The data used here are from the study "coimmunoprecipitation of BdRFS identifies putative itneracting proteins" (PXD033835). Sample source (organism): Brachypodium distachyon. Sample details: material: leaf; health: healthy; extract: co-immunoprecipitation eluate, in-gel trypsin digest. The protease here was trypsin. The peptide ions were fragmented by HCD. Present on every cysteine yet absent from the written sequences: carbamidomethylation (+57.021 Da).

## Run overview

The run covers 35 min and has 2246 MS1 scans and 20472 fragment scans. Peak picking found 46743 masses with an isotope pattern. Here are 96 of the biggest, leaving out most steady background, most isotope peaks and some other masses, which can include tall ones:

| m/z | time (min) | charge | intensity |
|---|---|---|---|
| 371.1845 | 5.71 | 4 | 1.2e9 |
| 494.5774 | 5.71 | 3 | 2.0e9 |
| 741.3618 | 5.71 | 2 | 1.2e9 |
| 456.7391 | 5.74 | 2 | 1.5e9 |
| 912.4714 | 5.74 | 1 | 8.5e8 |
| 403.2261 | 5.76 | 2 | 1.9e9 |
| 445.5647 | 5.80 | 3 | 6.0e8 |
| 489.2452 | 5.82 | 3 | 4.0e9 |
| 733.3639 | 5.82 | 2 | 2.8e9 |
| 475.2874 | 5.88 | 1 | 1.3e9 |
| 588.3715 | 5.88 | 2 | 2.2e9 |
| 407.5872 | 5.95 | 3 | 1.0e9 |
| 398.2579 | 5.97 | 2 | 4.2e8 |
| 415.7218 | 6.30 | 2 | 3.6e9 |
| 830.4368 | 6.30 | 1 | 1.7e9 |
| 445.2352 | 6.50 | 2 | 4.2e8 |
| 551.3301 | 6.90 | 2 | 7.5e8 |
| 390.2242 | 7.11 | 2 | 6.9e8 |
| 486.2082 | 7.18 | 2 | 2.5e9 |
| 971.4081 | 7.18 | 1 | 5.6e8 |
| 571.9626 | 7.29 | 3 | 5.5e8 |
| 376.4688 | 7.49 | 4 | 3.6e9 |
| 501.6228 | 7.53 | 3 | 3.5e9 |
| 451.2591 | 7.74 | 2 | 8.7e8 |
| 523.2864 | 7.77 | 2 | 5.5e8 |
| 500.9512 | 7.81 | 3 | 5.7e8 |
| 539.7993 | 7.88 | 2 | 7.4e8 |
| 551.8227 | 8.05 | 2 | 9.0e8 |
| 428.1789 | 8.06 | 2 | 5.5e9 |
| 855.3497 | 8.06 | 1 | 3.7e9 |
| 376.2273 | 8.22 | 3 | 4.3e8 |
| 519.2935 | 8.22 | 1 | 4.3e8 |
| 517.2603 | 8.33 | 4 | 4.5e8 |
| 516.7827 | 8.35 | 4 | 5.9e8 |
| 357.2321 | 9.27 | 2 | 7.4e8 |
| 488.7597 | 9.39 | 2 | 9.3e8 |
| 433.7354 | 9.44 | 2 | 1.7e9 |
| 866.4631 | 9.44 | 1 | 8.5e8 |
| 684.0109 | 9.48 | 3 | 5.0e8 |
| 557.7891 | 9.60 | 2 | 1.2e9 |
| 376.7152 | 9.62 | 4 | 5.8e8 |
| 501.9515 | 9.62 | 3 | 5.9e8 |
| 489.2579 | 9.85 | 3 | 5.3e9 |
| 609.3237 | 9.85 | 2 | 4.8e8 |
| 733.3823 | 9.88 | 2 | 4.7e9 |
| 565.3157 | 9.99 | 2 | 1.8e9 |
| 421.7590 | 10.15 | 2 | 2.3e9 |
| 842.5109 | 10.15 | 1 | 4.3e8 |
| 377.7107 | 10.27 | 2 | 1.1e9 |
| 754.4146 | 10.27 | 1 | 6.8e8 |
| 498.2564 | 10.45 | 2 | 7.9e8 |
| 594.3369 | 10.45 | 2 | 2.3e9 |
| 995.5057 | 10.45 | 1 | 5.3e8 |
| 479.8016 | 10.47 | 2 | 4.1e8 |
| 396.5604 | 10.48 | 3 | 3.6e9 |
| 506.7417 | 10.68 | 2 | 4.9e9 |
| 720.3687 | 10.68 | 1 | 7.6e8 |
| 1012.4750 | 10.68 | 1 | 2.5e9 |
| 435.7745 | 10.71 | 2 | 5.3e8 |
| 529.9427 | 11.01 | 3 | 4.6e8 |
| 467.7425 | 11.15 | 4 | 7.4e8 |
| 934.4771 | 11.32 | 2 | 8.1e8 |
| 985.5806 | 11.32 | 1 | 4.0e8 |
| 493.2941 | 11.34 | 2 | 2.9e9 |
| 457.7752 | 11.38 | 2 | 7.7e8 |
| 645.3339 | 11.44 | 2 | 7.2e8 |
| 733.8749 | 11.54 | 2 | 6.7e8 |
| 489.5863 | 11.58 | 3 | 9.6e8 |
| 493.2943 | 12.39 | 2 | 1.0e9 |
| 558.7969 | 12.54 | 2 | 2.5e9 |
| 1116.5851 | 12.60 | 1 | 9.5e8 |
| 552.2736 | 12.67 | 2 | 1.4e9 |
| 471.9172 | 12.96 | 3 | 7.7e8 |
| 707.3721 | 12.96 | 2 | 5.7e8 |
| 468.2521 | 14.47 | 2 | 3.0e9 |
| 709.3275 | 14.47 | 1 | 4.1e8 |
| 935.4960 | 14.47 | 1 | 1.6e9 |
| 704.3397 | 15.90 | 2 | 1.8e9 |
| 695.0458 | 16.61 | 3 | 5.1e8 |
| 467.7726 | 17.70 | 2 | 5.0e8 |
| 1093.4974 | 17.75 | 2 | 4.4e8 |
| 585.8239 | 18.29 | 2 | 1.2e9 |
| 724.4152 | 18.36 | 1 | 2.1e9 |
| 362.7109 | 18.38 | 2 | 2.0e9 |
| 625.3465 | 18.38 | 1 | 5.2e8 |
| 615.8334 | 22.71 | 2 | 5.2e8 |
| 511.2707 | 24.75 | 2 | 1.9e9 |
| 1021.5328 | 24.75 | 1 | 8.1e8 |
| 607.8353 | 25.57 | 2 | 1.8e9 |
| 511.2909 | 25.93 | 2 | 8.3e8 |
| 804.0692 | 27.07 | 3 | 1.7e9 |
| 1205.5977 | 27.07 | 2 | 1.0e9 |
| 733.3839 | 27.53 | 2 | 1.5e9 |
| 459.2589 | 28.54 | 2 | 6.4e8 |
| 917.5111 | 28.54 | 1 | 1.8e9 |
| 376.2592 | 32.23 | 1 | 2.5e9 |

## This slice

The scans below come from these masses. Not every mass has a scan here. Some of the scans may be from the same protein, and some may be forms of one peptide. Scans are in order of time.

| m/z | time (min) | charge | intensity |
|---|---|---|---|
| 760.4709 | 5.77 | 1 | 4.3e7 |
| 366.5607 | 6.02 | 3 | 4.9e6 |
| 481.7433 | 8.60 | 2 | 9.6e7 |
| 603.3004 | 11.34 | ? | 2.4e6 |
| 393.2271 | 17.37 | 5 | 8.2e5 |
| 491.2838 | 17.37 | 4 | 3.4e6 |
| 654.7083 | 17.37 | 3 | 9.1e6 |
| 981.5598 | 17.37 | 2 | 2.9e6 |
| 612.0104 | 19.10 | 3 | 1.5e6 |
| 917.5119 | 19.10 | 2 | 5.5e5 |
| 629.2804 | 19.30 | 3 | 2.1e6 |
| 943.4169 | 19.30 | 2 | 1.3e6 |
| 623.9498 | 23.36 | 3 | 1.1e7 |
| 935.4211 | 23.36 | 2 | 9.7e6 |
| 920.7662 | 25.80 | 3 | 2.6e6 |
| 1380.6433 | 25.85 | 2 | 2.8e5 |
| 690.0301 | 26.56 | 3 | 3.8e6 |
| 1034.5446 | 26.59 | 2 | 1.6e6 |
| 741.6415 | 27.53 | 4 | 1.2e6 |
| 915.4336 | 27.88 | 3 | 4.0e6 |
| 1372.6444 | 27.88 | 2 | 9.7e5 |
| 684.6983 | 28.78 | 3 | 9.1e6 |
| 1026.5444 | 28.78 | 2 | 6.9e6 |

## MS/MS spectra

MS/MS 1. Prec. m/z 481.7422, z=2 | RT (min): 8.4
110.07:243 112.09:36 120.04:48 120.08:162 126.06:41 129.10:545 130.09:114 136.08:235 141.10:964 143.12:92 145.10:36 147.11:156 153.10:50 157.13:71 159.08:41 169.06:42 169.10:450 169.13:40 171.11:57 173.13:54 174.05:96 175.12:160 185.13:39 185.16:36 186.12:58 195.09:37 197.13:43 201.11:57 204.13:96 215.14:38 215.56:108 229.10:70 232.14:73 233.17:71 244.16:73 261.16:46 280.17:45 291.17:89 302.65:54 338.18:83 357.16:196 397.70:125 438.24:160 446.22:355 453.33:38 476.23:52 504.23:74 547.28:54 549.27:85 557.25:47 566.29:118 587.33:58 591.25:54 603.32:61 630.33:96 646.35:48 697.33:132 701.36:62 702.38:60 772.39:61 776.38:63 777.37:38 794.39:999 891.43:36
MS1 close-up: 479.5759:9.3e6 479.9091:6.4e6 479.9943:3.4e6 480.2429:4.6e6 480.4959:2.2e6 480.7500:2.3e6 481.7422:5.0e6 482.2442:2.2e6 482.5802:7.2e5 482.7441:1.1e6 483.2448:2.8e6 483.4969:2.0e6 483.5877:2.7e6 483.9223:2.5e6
Proposed sequence: APPMQFSGK (high)
Annotated peaks: 120.08: F immonium | 129.10: y1-H2O | 130.09: y1-NH3 | 141.10: a2 | 147.11: y1 | 169.10: b2 | 186.12: y2-H2O | 201.11: int PM-CO | 204.13: y2 | 229.10: int PM | 291.17: y3 | 357.16: int PMQ | 397.70: y7²⁺ | 438.24: y4 | 446.22: y8²⁺ | 504.23: int PMQF | 549.27: y5-NH3 | 566.29: y5 | 697.33: y6 | 776.38: y7-H2O | 794.39: y7 | 891.43: y8

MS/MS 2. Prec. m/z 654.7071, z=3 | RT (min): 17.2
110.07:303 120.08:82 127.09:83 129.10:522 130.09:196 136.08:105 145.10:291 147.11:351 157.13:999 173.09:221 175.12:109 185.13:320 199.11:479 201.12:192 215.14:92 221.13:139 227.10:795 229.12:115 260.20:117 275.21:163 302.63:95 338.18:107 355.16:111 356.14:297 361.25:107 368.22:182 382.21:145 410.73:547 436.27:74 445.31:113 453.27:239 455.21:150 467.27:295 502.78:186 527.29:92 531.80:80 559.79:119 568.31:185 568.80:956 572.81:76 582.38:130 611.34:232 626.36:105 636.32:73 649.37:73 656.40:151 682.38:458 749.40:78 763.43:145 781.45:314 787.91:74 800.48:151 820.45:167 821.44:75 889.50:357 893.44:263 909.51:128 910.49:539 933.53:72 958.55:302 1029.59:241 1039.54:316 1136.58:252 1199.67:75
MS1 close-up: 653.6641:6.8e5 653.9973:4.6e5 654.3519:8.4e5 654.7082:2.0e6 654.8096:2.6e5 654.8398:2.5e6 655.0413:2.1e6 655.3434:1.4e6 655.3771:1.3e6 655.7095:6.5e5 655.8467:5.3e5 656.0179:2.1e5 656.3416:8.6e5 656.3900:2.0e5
Proposed sequence: AIADRVHGLAGTFAHGLKK (high)
Annotated peaks: 110.07: H immonium | 120.08: F immonium | 129.10: y1-H2O | 130.09: y1-NH3 | 147.11: y1 | 157.13: a2 | 185.13: b2 | 275.21: y2 | 382.21: b7²⁺ | 410.73: b8²⁺ | 436.27: int HGLK | 445.31: y4 | 467.27: b9²⁺ | 502.78: b10²⁺ | 527.29: b5 | 572.81: b12-H2O²⁺ | 626.36: b6 | 763.43: b7 | 787.91: b16²⁺ | 800.48: y7 | 820.45: b8 | 889.50: y17²⁺ | 933.53: b9 | 958.55: y9 | 1029.59: y10 | 1199.67: y12
Further peaks fit a co-eluting peptide: ATPEQVASYTLK [z=2] - 173.09: b2 | 260.20: y2 | 361.25: y3 | 611.34: y5 | 682.38: y6 | 781.45: y7 | 909.51: y8

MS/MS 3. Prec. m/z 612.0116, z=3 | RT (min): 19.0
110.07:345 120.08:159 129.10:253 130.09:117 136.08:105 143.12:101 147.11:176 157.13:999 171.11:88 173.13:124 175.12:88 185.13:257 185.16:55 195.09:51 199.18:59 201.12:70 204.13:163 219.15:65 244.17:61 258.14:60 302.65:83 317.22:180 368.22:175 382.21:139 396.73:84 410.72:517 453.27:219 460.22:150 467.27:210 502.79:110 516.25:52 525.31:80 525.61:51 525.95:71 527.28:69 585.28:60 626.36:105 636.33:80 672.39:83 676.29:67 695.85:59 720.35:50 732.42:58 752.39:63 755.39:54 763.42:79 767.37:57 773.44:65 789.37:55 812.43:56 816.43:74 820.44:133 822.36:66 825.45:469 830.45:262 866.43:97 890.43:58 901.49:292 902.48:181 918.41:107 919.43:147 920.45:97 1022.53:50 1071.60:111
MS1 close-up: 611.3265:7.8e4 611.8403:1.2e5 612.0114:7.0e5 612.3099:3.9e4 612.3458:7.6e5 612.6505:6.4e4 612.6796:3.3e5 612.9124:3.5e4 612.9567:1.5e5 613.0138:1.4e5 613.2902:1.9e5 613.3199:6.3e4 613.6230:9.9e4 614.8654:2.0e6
Compared with scan 2, this peptide measures about 128.09 Da lighter. The peaks in common include that scan's b6, b7, b7²⁺, b8, b8²⁺, b9²⁺, b10²⁺ and y1. Moved by the same mass, divided by the ion's charge: that scan's y7 to 672.39 (y6 here), y9 to 830.45 (y8 here), y10 to 901.49 (y9 here), y12 to 1071.60 (y11 here), y17²⁺ to 825.45 (y16²⁺ here).
Proposed sequence: AIADRVHGLAGTFAHGLK (high)
Annotated peaks: 110.07: H immonium | 120.08: F immonium | 129.10: y1-H2O | 130.09: y1-NH3 | 143.12: int GL-CO | 147.11: y1 | 157.13: a2 | 171.11: int GL | 185.13: b2 | 195.09: int HG | 317.22: y3 | 382.21: b7²⁺ | 410.72: b8²⁺ | 467.27: b9²⁺ | 502.79: b10²⁺ | 525.31: y5 | 626.36: b6 | 672.39: y6 | 732.42: y14²⁺ | 763.42: b7 | 773.44: y7 | 816.43: y16-H2O²⁺ | 820.44: b8 | 825.45: y16²⁺ | 830.45: y8 | 901.49: y9 | 1071.60: y11

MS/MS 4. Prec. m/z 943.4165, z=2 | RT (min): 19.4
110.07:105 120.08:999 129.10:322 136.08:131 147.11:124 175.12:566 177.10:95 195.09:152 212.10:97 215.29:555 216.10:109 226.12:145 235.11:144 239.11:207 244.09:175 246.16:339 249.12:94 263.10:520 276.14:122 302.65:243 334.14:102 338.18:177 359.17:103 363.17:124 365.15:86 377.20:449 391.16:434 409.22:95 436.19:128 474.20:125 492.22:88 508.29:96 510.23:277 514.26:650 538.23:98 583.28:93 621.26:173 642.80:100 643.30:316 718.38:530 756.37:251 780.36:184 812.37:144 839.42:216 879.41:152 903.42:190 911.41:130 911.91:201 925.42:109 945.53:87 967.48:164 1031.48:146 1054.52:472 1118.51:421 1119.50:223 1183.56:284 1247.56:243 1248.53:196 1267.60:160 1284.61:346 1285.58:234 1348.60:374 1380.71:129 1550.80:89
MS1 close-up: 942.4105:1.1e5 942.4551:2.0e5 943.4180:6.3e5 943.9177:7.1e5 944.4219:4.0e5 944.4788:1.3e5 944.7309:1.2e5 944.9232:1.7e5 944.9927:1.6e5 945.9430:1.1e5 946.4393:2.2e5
Proposed sequence: FDAGFTESQM[Oxidation]LEHMAR (high)
Annotated peaks: 110.07: H immonium | 120.08: F immonium | 175.12: y1 | 216.10: int SQ | 235.11: a2 | 244.09: int DAG | 246.16: y2 | 249.12: int FT | 263.10: b2 | 276.14: int AGF | 334.14: b3 | 363.17: a4 | 377.20: y3 | 391.16: b4 | 510.23: a5 | 514.26: y4 | 538.23: b5 | 621.26: b6-H2O | 643.30: y5 | 756.37: y6 | 780.36: y14-CH4SO²⁺ | 812.37: y14²⁺ | 839.42: y7-CH4SO | 903.42: y7 | 911.41: precursor-CH4SO²⁺ | 911.91: precursor-CH4SO²⁺+i | 967.48: y8-CH4SO | 1031.48: y8 | 1054.52: y9-CH4SO | 1118.51: y9 | 1247.56: y10 | 1348.60: y11

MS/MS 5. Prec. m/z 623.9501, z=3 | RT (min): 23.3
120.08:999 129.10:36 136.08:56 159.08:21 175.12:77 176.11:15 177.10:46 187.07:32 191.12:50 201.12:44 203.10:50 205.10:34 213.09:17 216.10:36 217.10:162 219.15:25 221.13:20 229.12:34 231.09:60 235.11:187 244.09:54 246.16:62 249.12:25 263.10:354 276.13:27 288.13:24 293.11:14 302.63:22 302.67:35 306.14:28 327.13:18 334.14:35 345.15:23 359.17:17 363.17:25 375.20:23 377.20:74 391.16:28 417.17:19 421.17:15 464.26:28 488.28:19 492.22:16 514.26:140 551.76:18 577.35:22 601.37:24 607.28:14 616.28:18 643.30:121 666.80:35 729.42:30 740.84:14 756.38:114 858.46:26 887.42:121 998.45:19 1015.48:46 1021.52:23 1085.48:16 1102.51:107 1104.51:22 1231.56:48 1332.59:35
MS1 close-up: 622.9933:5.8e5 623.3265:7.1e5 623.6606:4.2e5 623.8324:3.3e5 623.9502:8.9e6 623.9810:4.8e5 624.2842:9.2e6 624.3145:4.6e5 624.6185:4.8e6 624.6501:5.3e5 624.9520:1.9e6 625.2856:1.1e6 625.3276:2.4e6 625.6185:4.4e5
Compared with scan 4, the neutral mass is about 15.99 Da lighter. Recurring here: that scan's b3, b4, y1, y2, y3, y4, y5 and y6. Moved by the same mass: scan 4's y7 to 887.42, y8 to 1015.48, y9 to 1102.51, y10 to 1231.56, y11 to 1332.59.
Proposed sequence: FDAGFTESQMLEHMAR (high)
Annotated peaks: 120.08: F immonium | 159.08: int DA-CO | 175.12: y1 | 177.10: int GF-CO | 187.07: int DA | 205.10: int GF | 216.10: int SQ | 221.13: int FT-CO | 235.11: a2 | 244.09: int DAG | 246.16: y2 | 249.12: int FT | 263.10: b2 | 276.13: int AGF | 306.14: a3 | 334.14: b3 | 363.17: a4 | 377.20: y3 | 391.16: b4 | 514.26: y4 | 551.76: y9²⁺ | 607.28: y10-H2O²⁺ | 616.28: y10²⁺ | 643.30: y5 | 666.80: y11²⁺ | 756.38: y6 | 887.42: y7 | 998.45: y8-NH3 | 1015.48: y8 | 1085.48: y9-NH3 | 1102.51: y9 | 1231.56: y10 | 1332.59: y11

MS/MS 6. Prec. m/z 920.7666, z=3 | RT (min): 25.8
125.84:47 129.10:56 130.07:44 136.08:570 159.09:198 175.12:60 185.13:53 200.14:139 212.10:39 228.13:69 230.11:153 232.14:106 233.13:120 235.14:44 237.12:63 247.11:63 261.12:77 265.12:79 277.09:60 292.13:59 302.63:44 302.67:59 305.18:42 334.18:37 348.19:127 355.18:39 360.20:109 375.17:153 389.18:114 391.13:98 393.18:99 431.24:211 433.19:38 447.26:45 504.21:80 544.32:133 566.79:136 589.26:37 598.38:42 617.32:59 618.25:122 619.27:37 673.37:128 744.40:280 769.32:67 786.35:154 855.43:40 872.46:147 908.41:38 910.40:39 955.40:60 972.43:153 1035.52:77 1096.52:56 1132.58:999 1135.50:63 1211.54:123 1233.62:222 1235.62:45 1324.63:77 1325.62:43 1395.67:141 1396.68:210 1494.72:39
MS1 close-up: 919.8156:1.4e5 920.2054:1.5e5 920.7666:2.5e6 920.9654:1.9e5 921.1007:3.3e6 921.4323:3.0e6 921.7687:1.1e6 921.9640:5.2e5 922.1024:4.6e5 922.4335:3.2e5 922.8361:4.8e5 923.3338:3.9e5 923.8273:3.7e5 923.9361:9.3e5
Proposed sequence: NLM[Oxidation]ENPAWYTQYTPYQAEIAQGR (high)
Annotated peaks: 136.08: Y immonium | 159.09: W immonium | 175.12: y1 | 200.14: a2 | 212.10: int NP | 228.13: b2 | 230.11: int TQ | 232.14: y2 | 233.13: int PY-CO | 237.12: int YT-CO | 247.11: int YT-H2O | 261.12: int PY | 265.12: int YT | 277.09: int M[Oxidation]E | 292.13: int QY | 355.18: int PAW | 360.20: y3 | 375.17: b3 | 389.18: int PYQ | 391.13: int M[Oxidation]EN | 393.18: int YTQ | 431.24: y4 | 504.21: b4 | 544.32: y5 | 566.79: y10²⁺ | 589.26: int PYQAE | 617.32: y11²⁺ | 618.25: b5 | 673.37: y6 | 744.40: y7 | 769.32: b7-NH3 | 786.35: b7 | 855.43: y8-NH3 | 872.46: y8 | 955.40: b8-NH3 | 972.43: b8 | 1035.52: y9 | 1132.58: y10 | 1135.50: b9 | 1233.62: y11 | 1396.68: y12
Further peaks fit a co-eluting peptide: LAYVALDYEQELESAK [z=2] - 185.13: b2 | 305.18: y3 | 348.19: b3 | 447.26: b4 | 1096.52: y9 | 1211.54: y10 | 1324.63: y11 | 1395.67: y12 | 1494.72: y13

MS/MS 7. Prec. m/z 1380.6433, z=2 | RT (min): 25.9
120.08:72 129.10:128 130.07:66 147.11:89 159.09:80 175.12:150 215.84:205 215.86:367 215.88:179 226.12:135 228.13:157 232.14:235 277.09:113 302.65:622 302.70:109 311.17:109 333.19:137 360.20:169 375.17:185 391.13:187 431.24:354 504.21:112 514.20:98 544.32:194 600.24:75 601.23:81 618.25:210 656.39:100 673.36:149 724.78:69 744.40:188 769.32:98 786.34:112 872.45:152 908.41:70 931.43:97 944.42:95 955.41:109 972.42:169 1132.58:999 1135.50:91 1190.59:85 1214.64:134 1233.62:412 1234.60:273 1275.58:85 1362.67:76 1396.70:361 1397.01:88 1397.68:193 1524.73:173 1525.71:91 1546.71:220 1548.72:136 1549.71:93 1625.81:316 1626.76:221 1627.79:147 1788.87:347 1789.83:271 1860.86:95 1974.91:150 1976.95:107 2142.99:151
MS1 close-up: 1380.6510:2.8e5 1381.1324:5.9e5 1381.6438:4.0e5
Same neutral mass as scan 6, in a different charge state and at about the same time. The peaks in common include scan 6's y4, y5, y6, y7, y8, y10, y11 and y12.
Proposed sequence: NLM[Oxidation]ENPAWYTQYTPYQAEIAQGR (high)
Annotated peaks: 159.09: W immonium | 175.12: y1 | 228.13: b2 | 232.14: y2 | 277.09: int M[Oxidation]E | 311.17: b3-CH4SO | 360.20: y3 | 375.17: b3 | 391.13: int M[Oxidation]EN | 431.24: y4 | 504.21: b4 | 544.32: y5 | 600.24: b5-H2O | 601.23: b5-NH3 | 618.25: b5 | 673.36: y6 | 744.40: y7 | 769.32: b7-NH3 | 786.34: b7 | 872.45: y8 | 955.41: b8-NH3 | 972.42: b8 | 1132.58: y10 | 1135.50: b9 | 1233.62: y11 | 1396.70: y12 | 1524.73: y13 | 1625.81: y14 | 1788.87: y15 | 1974.91: y16 | 2142.99: y18

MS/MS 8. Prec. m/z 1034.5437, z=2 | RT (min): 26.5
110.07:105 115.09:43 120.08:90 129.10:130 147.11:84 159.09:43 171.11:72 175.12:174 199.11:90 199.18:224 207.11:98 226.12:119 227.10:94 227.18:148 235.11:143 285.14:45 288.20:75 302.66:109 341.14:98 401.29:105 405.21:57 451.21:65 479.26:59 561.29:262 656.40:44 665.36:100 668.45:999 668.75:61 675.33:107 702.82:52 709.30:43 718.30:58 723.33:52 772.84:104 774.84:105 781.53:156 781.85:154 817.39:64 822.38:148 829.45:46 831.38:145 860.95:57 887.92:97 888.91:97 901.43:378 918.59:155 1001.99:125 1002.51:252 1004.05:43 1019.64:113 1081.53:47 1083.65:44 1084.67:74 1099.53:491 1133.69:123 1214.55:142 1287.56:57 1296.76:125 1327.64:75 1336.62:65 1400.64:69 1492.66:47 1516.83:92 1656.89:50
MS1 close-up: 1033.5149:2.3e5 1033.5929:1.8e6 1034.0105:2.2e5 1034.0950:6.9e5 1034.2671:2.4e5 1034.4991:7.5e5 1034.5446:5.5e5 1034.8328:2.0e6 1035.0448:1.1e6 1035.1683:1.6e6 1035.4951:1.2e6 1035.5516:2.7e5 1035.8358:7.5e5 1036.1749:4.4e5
Proposed sequence: SFIGM[Oxidation]GYYNTHIPAVILR (high)
Annotated peaks: 110.07: H immonium | 120.08: F immonium | 175.12: y1 | 207.11: a2 | 235.11: b2 | 288.20: y2 | 401.29: y3 | 405.21: b4 | 668.45: y6 | 781.53: y7 | 860.95: y15²⁺ | 918.59: y8 | 1019.64: y9 | 1133.69: y10 | 1287.56: b11 | 1296.76: y11 | 1400.64: b12 | 1516.83: y13 | 1656.89: y15-CH4SO

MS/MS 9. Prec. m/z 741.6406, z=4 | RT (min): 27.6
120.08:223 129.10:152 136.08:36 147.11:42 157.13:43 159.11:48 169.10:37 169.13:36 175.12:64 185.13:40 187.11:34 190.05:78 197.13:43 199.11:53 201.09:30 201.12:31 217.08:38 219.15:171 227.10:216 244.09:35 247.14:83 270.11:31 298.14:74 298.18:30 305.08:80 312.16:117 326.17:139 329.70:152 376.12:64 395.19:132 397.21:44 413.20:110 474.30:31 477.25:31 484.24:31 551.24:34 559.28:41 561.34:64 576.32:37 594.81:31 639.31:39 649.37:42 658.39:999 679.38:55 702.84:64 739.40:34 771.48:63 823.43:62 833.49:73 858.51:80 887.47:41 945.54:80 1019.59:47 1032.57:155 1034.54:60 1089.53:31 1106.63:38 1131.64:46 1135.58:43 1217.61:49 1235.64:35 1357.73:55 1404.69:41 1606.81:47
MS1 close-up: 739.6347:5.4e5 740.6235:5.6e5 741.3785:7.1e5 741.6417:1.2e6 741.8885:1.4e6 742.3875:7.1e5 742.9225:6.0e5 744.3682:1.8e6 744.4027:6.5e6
Proposed sequence: VFSGGKPVDFTAESIAPEVSSSIPSSLVR (high)
Annotated peaks: 120.08: F immonium | 157.13: int IA-CO | 159.11: int VS-CO | 169.10: int AP | 169.13: int PV-CO | 175.12: y1 | 185.13: int IA | 187.11: int VS | 197.13: int PV | 199.11: int PE-CO | 201.09: int AE | 201.12: int SI | 217.08: int ES | 219.15: a2 | 227.10: int PE | 247.14: b2 | 298.14: int APE | 298.18: int SIP | 312.16: int PVD | 326.17: int PEV | 329.70: y6²⁺ | 397.21: int APEV | 413.20: int PEVS | 474.30: y4 | 559.28: b6-NH3 | 561.34: y5 | 576.32: b6 | 594.81: b12-H2O²⁺ | 658.39: y6 | 679.38: y13²⁺ | 702.84: b14-H2O²⁺ | 771.48: y7 | 858.51: y8 | 887.47: b9 | 945.54: y9 | 1032.57: y10 | 1034.54: b10 | 1131.64: y11 | 1135.58: b11 | 1357.73: y13 | 1404.69: b14-H2O | 1606.81: b16

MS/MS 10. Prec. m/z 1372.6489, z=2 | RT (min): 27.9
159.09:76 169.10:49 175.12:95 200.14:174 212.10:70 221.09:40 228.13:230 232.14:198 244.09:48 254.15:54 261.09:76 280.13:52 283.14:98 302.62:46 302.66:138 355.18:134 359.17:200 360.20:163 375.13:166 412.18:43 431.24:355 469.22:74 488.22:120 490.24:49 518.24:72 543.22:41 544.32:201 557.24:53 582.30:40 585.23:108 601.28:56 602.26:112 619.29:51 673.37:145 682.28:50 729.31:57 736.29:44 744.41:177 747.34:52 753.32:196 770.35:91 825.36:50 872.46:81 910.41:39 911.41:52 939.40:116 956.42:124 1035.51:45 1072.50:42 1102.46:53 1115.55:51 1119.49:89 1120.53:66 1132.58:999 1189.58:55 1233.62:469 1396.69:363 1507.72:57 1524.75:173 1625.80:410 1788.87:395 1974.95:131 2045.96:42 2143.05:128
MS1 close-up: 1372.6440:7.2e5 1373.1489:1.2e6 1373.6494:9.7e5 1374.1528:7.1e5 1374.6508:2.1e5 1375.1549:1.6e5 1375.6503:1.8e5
Compared with scan 7, the neutral mass is about 15.99 Da lighter. Recurring here: that scan's y8, y10, y11, y12, y13, y14, y15 and y16. Shifted by that mass: that scan's b3 to 359.17, b4 to 488.22, b5 to 602.26, b7 to 770.35, b8 to 956.42.
Proposed sequence: NLMENPAWYTQYTPYQAEIAQGR (high)
Annotated peaks: 159.09: W immonium | 169.10: int PA | 175.12: y1 | 200.14: a2 | 212.10: int NP | 228.13: b2 | 232.14: y2 | 244.09: int EN | 261.09: int ME | 283.14: int NPA | 355.18: int PAW | 359.17: b3 | 360.20: y3 | 375.13: int MEN | 412.18: int ENPA | 431.24: y4 | 469.22: int NPAW | 488.22: b4 | 518.24: int PAWY | 544.32: y5 | 585.23: b5-NH3 | 602.26: b5 | 619.29: int PAWYT | 673.37: y6 | 682.28: b6-NH3 | 744.41: y7 | 747.34: int PAWYTQ | 753.32: b7-NH3 | 770.35: b7 | 872.46: y8 | 939.40: b8-NH3 | 956.42: b8 | 1035.51: y9 | 1102.46: b9-NH3 | 1115.55: y10-NH3 | 1119.49: b9 | 1120.53: y19-NH3²⁺ | 1132.58: y10 | 1233.62: y11 | 1396.69: y12 | 1507.72: y13-NH3 | 1524.75: y13 | 1625.80: y14 | 1788.87: y15 | 1974.95: y16 | 2045.96: y17 | 2143.05: y18

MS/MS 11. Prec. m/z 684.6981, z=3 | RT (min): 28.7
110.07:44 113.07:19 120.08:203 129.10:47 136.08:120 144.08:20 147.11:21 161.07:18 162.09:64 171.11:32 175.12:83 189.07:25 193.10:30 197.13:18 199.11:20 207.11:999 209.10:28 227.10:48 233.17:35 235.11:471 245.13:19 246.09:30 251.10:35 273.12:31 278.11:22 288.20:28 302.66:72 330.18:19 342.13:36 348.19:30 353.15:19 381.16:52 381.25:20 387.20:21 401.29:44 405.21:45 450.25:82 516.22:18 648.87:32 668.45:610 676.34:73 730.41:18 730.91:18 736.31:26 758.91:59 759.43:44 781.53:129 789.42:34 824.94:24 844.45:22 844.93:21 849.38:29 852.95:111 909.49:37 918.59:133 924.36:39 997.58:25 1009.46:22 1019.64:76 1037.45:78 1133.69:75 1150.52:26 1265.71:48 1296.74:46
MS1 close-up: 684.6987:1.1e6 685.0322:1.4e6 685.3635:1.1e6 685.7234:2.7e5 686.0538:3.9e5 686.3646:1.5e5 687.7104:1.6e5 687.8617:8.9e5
Compared with scan 8, the neutral mass is about 16.00 Da lighter. Shared peaks include scan 8's y2, y3, y6, y7, y8, y9, y10 and y11. Shifted by that mass, divided by the ion's charge: that scan's y15²⁺ to 852.95.
Proposed sequence: SFIGMGYYNTHIPAVILR (high)
Annotated peaks: 110.07: H immonium | 120.08: F immonium | 136.08: Y immonium | 161.07: int GM-CO | 171.11: int IG | 175.12: y1 | 189.07: int GM | 207.11: a2 | 235.11: b2 | 246.09: int GMG | 278.11: int YN | 288.20: y2 | 330.18: b3-H2O | 348.19: b3 | 353.15: int NTH | 381.25: int IPAV | 387.20: b4-H2O | 401.29: y3 | 405.21: b4 | 516.22: int YNTH | 648.87: y11²⁺ | 668.45: y6 | 730.41: y12²⁺ | 758.91: y13²⁺ | 781.53: y7 | 844.45: y15-NH3²⁺ | 852.95: y15²⁺ | 909.49: y16²⁺ | 918.59: y8 | 1019.64: y9 | 1133.69: y10 | 1296.74: y11

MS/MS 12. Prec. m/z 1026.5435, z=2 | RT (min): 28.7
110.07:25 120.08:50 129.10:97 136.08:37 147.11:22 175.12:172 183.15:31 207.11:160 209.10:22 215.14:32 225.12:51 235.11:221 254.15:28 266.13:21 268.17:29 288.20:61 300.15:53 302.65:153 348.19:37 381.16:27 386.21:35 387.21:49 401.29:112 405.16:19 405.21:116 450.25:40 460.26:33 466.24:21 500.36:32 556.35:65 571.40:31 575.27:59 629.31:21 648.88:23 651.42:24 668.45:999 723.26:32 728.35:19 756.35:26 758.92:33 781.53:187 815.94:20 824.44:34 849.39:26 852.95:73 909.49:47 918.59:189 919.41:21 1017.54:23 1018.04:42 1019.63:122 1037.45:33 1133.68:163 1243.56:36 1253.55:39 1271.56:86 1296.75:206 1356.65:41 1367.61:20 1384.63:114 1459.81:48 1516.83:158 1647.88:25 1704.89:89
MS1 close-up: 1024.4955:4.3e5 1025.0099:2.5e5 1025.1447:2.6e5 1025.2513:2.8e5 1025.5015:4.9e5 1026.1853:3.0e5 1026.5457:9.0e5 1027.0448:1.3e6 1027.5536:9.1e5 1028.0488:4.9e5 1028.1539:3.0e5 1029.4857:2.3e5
The same neutral mass as scan 11, in a different charge state and at about the same time. The peaks in common include scan 11's y8, y9, y10, y11, y11²⁺, y13²⁺, y15²⁺ and y16²⁺.
Proposed sequence: SFIGMGYYNTHIPAVILR (high)
Annotated peaks: 110.07: H immonium | 120.08: F immonium | 136.08: Y immonium | 175.12: y1 | 207.11: a2 | 235.11: b2 | 268.17: int PAV | 288.20: y2 | 348.19: b3 | 387.21: b4-H2O | 401.29: y3 | 405.21: b4 | 466.24: int NTHI | 500.36: y4 | 571.40: y5 | 575.27: b6-H2O | 648.88: y11²⁺ | 651.42: y6-NH3 | 668.45: y6 | 756.35: b7 | 758.92: y13²⁺ | 781.53: y7 | 815.94: y14-NH3²⁺ | 824.44: y14²⁺ | 852.95: y15²⁺ | 909.49: y16²⁺ | 918.59: y8 | 919.41: b8 | 1017.54: precursor-H2O²⁺ | 1018.04: precursor-NH3²⁺ | 1019.63: y9 | 1133.68: y10 | 1243.56: a11 | 1253.55: b11-H2O | 1271.56: b11 | 1296.75: y11 | 1356.65: a12 | 1367.61: b12-NH3 | 1384.63: b12 | 1459.81: y12 | 1516.83: y13 | 1647.88: y14 | 1704.89: y15

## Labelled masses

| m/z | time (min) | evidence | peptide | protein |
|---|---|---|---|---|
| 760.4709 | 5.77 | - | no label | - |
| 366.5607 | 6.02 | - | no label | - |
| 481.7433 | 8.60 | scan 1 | APPMQFSGK | Glycine cleavage system P protein (I1HQW3) |
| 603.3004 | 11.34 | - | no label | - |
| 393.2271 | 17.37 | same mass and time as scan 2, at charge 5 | AIADRVHGLAGTFAHGLKK | Glycine cleavage system P protein (I1HQW3) |
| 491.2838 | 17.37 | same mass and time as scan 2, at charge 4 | AIADRVHGLAGTFAHGLKK | Glycine cleavage system P protein (I1HQW3) |
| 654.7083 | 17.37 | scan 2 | AIADRVHGLAGTFAHGLKK | Glycine cleavage system P protein (I1HQW3) |
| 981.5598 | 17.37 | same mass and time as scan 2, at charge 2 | AIADRVHGLAGTFAHGLKK | Glycine cleavage system P protein (I1HQW3) |
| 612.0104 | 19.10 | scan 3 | AIADRVHGLAGTFAHGLK | Glycine cleavage system P protein (I1HQW3) |
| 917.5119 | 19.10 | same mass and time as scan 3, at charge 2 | AIADRVHGLAGTFAHGLK | Glycine cleavage system P protein (I1HQW3) |
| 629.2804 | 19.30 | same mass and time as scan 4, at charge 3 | FDAGFTESQM[Oxidation]LEHMAR | Glycine cleavage system P protein (I1HQW3) |
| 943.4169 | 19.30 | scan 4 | FDAGFTESQM[Oxidation]LEHMAR | Glycine cleavage system P protein (I1HQW3) |
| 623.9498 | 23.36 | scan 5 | FDAGFTESQMLEHMAR | Glycine cleavage system P protein (I1HQW3) |
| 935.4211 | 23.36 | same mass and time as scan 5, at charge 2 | FDAGFTESQMLEHMAR | Glycine cleavage system P protein (I1HQW3) |
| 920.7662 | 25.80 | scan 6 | NLM[Oxidation]ENPAWYTQYTPYQAEIAQGR | Glycine cleavage system P protein (I1HQW3) |
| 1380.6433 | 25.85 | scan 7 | NLM[Oxidation]ENPAWYTQYTPYQAEIAQGR | Glycine cleavage system P protein (I1HQW3) |
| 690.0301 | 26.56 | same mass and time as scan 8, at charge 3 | SFIGM[Oxidation]GYYNTHIPAVILR | Glycine cleavage system P protein (I1HQW3) |
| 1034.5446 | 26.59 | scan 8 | SFIGM[Oxidation]GYYNTHIPAVILR | Glycine cleavage system P protein (I1HQW3) |
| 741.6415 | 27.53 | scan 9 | VFSGGKPVDFTAESIAPEVSSSIPSSLVR | Glycine cleavage system P protein (I1HQW3) |
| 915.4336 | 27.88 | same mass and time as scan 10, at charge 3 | NLMENPAWYTQYTPYQAEIAQGR | Glycine cleavage system P protein (I1HQW3) |
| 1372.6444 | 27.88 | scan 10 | NLMENPAWYTQYTPYQAEIAQGR | Glycine cleavage system P protein (I1HQW3) |
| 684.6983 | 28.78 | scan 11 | SFIGMGYYNTHIPAVILR | Glycine cleavage system P protein (I1HQW3) |
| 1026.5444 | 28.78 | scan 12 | SFIGMGYYNTHIPAVILR | Glycine cleavage system P protein (I1HQW3) |

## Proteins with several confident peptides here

- Scans 1, 2, 3, 4, 5, 6, 7, 8, 9, 10, 11 and 12: 7 peptides of Glycine cleavage system P protein (LOC100845191, I1HQW3). These scans cover residues 108-132, 142-182, 418-436 and 499-527 of its 1033 residues.